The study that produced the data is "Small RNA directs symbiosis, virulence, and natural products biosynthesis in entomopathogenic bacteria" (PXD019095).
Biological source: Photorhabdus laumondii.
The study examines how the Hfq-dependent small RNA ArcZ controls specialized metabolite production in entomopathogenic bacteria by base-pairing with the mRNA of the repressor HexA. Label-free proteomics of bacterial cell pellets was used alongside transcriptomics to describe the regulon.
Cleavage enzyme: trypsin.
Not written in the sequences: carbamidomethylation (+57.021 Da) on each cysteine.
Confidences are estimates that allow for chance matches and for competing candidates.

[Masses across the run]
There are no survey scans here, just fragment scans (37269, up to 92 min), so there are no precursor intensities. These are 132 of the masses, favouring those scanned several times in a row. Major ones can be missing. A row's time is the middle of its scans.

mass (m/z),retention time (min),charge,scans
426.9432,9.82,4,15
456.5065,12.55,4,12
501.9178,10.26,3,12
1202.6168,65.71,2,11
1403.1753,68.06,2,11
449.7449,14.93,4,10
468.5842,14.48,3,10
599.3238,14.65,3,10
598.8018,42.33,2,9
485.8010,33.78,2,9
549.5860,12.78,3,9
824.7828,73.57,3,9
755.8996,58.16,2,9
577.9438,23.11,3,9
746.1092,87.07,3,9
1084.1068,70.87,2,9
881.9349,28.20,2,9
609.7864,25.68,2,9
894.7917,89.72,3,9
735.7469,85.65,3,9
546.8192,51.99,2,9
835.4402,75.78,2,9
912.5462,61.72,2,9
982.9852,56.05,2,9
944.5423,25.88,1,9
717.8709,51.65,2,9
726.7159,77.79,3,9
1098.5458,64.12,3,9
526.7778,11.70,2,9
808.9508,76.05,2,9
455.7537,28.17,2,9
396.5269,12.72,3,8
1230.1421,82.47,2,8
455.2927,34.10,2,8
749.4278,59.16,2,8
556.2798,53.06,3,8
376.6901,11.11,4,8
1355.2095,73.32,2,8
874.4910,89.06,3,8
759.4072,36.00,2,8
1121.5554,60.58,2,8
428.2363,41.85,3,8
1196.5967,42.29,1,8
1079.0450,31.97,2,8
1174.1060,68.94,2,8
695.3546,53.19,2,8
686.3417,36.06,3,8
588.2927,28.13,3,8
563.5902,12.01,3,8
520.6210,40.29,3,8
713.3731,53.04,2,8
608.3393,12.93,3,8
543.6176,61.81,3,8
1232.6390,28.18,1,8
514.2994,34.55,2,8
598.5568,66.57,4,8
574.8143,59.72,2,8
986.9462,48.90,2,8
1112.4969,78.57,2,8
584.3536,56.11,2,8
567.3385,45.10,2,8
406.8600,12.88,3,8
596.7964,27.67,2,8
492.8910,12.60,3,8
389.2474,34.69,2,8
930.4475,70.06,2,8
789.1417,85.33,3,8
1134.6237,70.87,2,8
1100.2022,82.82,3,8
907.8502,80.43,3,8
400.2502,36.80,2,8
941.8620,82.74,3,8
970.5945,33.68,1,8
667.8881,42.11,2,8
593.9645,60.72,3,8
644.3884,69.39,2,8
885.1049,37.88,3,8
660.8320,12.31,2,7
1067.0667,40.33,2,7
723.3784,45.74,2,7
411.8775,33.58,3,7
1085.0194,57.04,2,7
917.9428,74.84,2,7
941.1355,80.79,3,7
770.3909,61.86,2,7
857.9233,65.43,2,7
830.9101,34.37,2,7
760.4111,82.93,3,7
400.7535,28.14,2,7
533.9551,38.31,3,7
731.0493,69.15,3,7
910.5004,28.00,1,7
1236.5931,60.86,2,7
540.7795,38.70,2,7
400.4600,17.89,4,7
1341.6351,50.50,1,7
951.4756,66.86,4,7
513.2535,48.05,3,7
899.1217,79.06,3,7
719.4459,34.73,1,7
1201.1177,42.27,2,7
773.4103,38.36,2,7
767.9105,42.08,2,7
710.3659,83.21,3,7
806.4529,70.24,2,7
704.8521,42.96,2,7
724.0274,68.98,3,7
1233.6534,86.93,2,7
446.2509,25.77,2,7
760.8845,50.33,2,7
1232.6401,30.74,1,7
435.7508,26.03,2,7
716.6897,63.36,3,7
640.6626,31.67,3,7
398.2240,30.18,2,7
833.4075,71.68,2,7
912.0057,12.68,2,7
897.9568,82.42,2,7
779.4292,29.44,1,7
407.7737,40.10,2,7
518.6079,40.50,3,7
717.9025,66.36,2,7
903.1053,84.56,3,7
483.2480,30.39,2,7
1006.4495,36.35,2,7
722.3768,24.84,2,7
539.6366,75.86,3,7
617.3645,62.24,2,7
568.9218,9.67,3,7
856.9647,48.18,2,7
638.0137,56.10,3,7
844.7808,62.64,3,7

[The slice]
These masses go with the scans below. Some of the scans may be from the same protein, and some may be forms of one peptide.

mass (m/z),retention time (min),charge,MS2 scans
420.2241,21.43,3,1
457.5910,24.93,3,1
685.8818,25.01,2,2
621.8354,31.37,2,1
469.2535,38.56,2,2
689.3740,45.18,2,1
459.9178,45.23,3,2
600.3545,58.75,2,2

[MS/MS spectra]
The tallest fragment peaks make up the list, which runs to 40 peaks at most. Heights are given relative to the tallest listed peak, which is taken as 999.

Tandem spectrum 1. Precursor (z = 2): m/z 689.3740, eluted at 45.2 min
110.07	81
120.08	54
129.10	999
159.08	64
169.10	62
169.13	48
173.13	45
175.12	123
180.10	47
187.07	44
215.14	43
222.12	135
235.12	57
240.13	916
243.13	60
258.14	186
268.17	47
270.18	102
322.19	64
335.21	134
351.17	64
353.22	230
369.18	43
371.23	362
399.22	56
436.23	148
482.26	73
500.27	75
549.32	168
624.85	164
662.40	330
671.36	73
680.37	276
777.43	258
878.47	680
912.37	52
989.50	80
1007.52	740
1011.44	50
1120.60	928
Proposed sequence: EKLETDLLNFR
How sure: near certain
Fragment assignments:
120.08 → Imm-F
175.12 → y1
215.14 → internal-LE-CO
240.13 → b2-H2O
243.13 → internal-LE
258.14 → b2
322.19 → y2
353.22 → b3-H2O
371.23 → b3
436.23 → y3
482.26 → b4-H2O
500.27 → b4
549.32 → y4
624.85 → y10²⁺
662.40 → y5
680.37 → p-H2O²⁺
777.43 → y6
878.47 → y7
989.50 → y8-H2O
1007.52 → y8
1120.60 → y9

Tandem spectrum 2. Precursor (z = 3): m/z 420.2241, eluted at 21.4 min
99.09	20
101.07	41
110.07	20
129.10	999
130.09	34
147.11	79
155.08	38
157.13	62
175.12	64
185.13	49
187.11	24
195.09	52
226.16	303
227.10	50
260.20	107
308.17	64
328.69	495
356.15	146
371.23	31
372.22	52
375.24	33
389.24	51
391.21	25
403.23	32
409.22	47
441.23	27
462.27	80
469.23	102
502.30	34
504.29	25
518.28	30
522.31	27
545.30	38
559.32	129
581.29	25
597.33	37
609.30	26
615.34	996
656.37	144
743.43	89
Proposed sequence: GHLTLQM[Oxidation]SSLR
How sure: very likely
Fragment assignments:
101.07 → Imm-Q
110.07 → Imm-H
175.12 → y1
195.09 → b2
308.17 → b3
375.24 → y3
391.21 → b4-H2O
409.22 → b4
462.27 → y4
504.29 → b5-H2O
522.31 → b5
545.30 → y5-CH4SO
609.30 → y5

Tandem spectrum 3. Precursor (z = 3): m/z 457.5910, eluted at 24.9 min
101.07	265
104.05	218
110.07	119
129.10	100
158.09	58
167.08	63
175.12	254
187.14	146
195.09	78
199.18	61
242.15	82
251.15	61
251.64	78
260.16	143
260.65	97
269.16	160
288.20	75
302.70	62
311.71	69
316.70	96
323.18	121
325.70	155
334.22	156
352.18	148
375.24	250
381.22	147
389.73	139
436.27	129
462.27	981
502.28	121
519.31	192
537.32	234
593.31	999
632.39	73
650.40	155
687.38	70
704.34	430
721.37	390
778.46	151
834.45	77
Against scan 2, this peptide measures about 112.10 Da heavier. The peaks in common include scan 2's y1, y3 and y4.
Proposed sequence: KGHLTLQMSSLR
How sure: near certain
Fragment assignments:
101.07 → Imm-Q
104.05 → Imm-M
110.07 → Imm-H
158.09 → y1-NH3
175.12 → y1
195.09 → internal-GH
242.15 → internal-LQ
251.15 → internal-HL
260.16 → b5-H2O²⁺
260.65 → b5-NH3²⁺
269.16 → b5²⁺
288.20 → y2
316.70 → b6-H2O²⁺
323.18 → b3
325.70 → b6²⁺
352.18 → y6-H2O²⁺
375.24 → y3
381.22 → b7-NH3²⁺
389.73 → b7²⁺
436.27 → b4
462.27 → y4
519.31 → b5-H2O
537.32 → b5
593.31 → y5
632.39 → b6-H2O
650.40 → b6
704.34 → y6-NH3
721.37 → y6
778.46 → b7
834.45 → y7

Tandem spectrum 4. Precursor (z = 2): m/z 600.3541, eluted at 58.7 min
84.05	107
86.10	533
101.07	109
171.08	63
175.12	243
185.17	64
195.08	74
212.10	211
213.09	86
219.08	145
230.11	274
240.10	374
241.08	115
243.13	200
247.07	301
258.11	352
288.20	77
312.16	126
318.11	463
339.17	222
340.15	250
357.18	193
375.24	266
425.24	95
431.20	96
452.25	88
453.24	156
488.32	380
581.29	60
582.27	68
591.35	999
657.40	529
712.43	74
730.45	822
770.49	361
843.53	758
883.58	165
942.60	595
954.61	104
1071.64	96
Proposed sequence: QEVLEILSIR
How sure: near certain
Fragment assignments:
84.05 → Imm-E-H2O
86.10 → Imm-L/I
101.07 → a1
175.12 → y1
230.11 → a2
240.10 → b2-H2O
241.08 → b2-NH3
243.13 → internal-LE
258.11 → b2
288.20 → y2
339.17 → b3-H2O
340.15 → b3-NH3
357.18 → b3
375.24 → y3
452.25 → b4-H2O
453.24 → b4-NH3
488.32 → y4
581.29 → b5-H2O
591.35 → p-H2O²⁺
712.43 → y6-H2O
730.45 → y6
843.53 → y7
942.60 → y8
1071.64 → y9
Probably co-isolated: DMALIGQALIR, 2+, precursor 600.84. Ions: b2 247.07, b3 318.11, b4 431.20, y6 657.40, y7 770.49, y8 883.58, y9 954.61

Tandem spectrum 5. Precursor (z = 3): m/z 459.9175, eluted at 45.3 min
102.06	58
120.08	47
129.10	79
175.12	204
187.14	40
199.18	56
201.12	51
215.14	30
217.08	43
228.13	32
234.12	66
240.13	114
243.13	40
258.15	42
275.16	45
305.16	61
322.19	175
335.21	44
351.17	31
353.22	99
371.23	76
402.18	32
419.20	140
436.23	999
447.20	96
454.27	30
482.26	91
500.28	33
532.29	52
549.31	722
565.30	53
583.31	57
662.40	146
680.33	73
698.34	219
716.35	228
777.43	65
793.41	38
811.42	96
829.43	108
Same neutral mass as scan 1, in a different charge state and at about the same time. The peaks in common include that scan's b3, b4, y1, y2, y3, y4, y5 and y6.
Proposed sequence: EKLETDLLNFR
How sure: near certain
Fragment assignments:
102.06 → a1
120.08 → Imm-F
175.12 → y1
215.14 → internal-LE-CO
217.08 → internal-TD
228.13 → internal-LN
240.13 → b2-H2O
243.13 → internal-LE
258.15 → b2
275.16 → y4²⁺
305.16 → y2-NH3
322.19 → y2
353.22 → b3-H2O
371.23 → b3
419.20 → y3-NH3
436.23 → y3
482.26 → b4-H2O
500.28 → b4
532.29 → y4-NH3
549.31 → y4
583.31 → b5-H2O
662.40 → y5
698.34 → b6-H2O
716.35 → b6
777.43 → y6
811.42 → b7-H2O
829.43 → b7

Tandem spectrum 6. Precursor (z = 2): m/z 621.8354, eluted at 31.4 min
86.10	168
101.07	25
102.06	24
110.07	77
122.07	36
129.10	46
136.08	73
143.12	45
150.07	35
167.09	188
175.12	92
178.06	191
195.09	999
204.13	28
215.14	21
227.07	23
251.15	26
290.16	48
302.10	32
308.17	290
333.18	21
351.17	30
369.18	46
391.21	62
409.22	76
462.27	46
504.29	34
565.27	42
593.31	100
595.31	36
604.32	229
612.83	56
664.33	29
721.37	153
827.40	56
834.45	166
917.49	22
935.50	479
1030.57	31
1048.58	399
Against scan 2, this peptide measures about 15.99 Da lighter. Shared peaks include that scan's b2, b3, b4, y1 and y4. Moved by the same mass: that scan's y5 to 593.31.
Proposed sequence: GHLTLQMSSLR
How sure: near certain
Fragment assignments:
86.10 → Imm-L/I
101.07 → Imm-Q
110.07 → Imm-H
167.09 → a2
175.12 → y1
195.09 → b2
215.14 → internal-LT
251.15 → internal-HL
290.16 → b3-H2O
308.17 → b3
391.21 → b7²⁺
409.22 → b4
462.27 → y4
504.29 → b5-H2O
593.31 → y5
612.83 → p-H2O²⁺
721.37 → y6
834.45 → y7
917.49 → y8-H2O
935.50 → y8
1030.57 → y9-H2O
1048.58 → y9
Probably co-isolated: EDGIYVTMEGK, 2+, precursor 621.29. Ions: y2 204.13, b3 302.10, y3 333.18, y5 565.27, y6 664.33, y7 827.40

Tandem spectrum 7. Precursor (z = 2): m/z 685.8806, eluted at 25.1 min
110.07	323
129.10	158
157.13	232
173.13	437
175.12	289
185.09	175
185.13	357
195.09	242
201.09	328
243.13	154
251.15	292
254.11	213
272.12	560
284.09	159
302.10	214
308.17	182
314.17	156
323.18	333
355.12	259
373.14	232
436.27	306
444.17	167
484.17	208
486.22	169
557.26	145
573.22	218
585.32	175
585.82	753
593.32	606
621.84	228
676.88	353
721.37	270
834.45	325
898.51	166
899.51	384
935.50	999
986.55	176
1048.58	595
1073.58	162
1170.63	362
The same neutral mass as scan 3, at another charge and at about the same time. The peaks in common include that scan's b3, b4, y1, y6 and y7.
Proposed sequence: KGHLTLQMSSLR
How sure: near certain
Fragment assignments:
110.07 → Imm-H
175.12 → y1
308.17 → internal-GHL
323.18 → b3
436.27 → b4
621.84 → y11²⁺
676.88 → p-H2O²⁺
721.37 → y6
834.45 → y7
935.50 → y8
1048.58 → y9

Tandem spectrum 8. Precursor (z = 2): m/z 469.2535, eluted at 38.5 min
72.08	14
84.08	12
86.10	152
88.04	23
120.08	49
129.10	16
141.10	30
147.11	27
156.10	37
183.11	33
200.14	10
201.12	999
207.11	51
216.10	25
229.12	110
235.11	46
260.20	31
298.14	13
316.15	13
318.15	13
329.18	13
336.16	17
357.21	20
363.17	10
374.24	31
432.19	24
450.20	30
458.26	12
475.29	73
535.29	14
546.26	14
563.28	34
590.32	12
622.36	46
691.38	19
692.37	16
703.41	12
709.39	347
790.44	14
Proposed sequence: DISFTNLK
How sure: near certain
Fragment assignments:
84.08 → Imm-K-NH3
86.10 → Imm-L/I
88.04 → a1
120.08 → Imm-F
129.10 → y1-H2O
147.11 → y1
201.12 → a2
207.11 → internal-SF-CO
216.10 → internal-TN
229.12 → b2
235.11 → internal-SF
260.20 → y2
298.14 → b3-H2O
316.15 → b3
318.15 → internal-SFT-H2O
329.18 → internal-TNL
336.16 → internal-SFT
357.21 → y3-NH3
363.17 → internal-FTN
374.24 → y3
450.20 → internal-SFTN
458.26 → y4-NH3
475.29 → y4
546.26 → b5-H2O
622.36 → y5
691.38 → y6-H2O
692.37 → y6-NH3
709.39 → y6

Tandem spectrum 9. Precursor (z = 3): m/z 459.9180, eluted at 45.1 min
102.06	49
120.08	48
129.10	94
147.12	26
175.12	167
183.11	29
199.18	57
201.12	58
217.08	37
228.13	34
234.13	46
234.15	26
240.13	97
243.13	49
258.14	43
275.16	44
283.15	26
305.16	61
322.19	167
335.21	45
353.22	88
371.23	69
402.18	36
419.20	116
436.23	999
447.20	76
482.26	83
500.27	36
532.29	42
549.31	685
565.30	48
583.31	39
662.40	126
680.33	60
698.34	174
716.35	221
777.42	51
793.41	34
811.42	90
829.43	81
Same neutral mass as scan 1, in a different charge state and at about the same time. The peaks in common include that scan's b3, b4, y1, y2, y3, y4, y5 and y6.
Proposed sequence: EKLETDLLNFR
How sure: near certain
Fragment assignments:
102.06 → a1
120.08 → Imm-F
175.12 → y1
217.08 → internal-TD
228.13 → internal-LN
240.13 → b2-H2O
243.13 → internal-LE
258.14 → b2
275.16 → y4²⁺
305.16 → y2-NH3
322.19 → y2
353.22 → b3-H2O
371.23 → b3
419.20 → y3-NH3
436.23 → y3
482.26 → b4-H2O
500.27 → b4
532.29 → y4-NH3
549.31 → y4
583.31 → b5-H2O
662.40 → y5
698.34 → b6-H2O
716.35 → b6
777.42 → y6
811.42 → b7-H2O
829.43 → b7

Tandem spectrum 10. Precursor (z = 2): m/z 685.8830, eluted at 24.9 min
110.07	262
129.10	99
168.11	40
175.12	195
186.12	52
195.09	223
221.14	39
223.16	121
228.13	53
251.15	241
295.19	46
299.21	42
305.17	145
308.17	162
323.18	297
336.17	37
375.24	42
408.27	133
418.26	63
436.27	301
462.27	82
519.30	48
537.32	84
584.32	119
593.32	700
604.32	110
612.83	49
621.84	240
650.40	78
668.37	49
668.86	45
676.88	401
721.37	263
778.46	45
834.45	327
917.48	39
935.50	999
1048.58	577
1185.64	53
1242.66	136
Same neutral mass as scan 3, at another charge and at about the same time. Shared peaks include that scan's b5, b6, b7, y1, y3, y4, y6 and y7.
Proposed sequence: KGHLTLQMSSLR
How sure: near certain
Fragment assignments:
110.07 → Imm-H
168.11 → b2-H2O
175.12 → y1
186.12 → b2
195.09 → internal-GH
223.16 → internal-HL-CO
251.15 → internal-HL
295.19 → a3
305.17 → b3-H2O
308.17 → internal-GHL
323.18 → b3
375.24 → y3
408.27 → a4
418.26 → b4-H2O
436.27 → b4
462.27 → y4
519.30 → b5-H2O
537.32 → b5
584.32 → y10-H2O²⁺
612.83 → y11-H2O²⁺
621.84 → y11²⁺
650.40 → b6
676.88 → p-H2O²⁺
721.37 → y6
778.46 → b7
834.45 → y7
917.48 → y8-H2O
935.50 → y8
1048.58 → y9
1185.64 → y10
1242.66 → y11

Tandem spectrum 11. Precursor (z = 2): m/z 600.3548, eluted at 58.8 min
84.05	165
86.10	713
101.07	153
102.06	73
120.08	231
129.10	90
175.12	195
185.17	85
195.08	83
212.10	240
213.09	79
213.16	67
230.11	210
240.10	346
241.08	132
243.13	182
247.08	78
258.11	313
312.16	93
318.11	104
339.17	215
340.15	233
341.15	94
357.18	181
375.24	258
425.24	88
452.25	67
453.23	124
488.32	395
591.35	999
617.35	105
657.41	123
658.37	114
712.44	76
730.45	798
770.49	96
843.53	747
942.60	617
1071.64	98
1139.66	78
The same precursor as scan 4 and at about the same time. Shared peaks include that scan's b3, y1, y3, y4, y6, y7, y8 and y9.
Proposed sequence: QEVLEILSIR
How sure: near certain
Fragment assignments:
84.05 → Imm-E-H2O
86.10 → Imm-L/I
101.07 → a1
102.06 → Imm-E
175.12 → y1
185.17 → internal-VL-CO
213.16 → internal-VL
230.11 → a2
240.10 → b2-H2O
241.08 → b2-NH3
243.13 → internal-LE
258.11 → b2
339.17 → b3-H2O
340.15 → b3-NH3
341.15 → b3-NH3 isotope
357.18 → b3
375.24 → y3
452.25 → b4-H2O
453.23 → b4-NH3
488.32 → y4
591.35 → p-H2O²⁺
712.44 → y6-H2O
730.45 → y6
843.53 → y7
942.60 → y8
1071.64 → y9

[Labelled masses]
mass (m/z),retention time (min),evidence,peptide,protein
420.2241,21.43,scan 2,GHLTLQM[Oxidation]SSLR,pheS
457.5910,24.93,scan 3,KGHLTLQMSSLR,pheS
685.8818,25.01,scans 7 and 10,KGHLTLQMSSLR,pheS
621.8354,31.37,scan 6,GHLTLQMSSLR,pheS
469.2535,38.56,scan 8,DISFTNLK,a variant or close relative of pheS
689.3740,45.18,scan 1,EKLETDLLNFR,pheS
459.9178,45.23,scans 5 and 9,EKLETDLLNFR,pheS
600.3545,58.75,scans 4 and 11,QEVLEILSIR,a variant or close relative of pheS

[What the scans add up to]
- Scans 1, 2, 3, 4, 5, 6, 7, 8, 9, 10 and 11: 5 peptides of Phenylalanine--tRNA ligase alpha subunit (pheS, Q7N3Q0) or of its close relatives.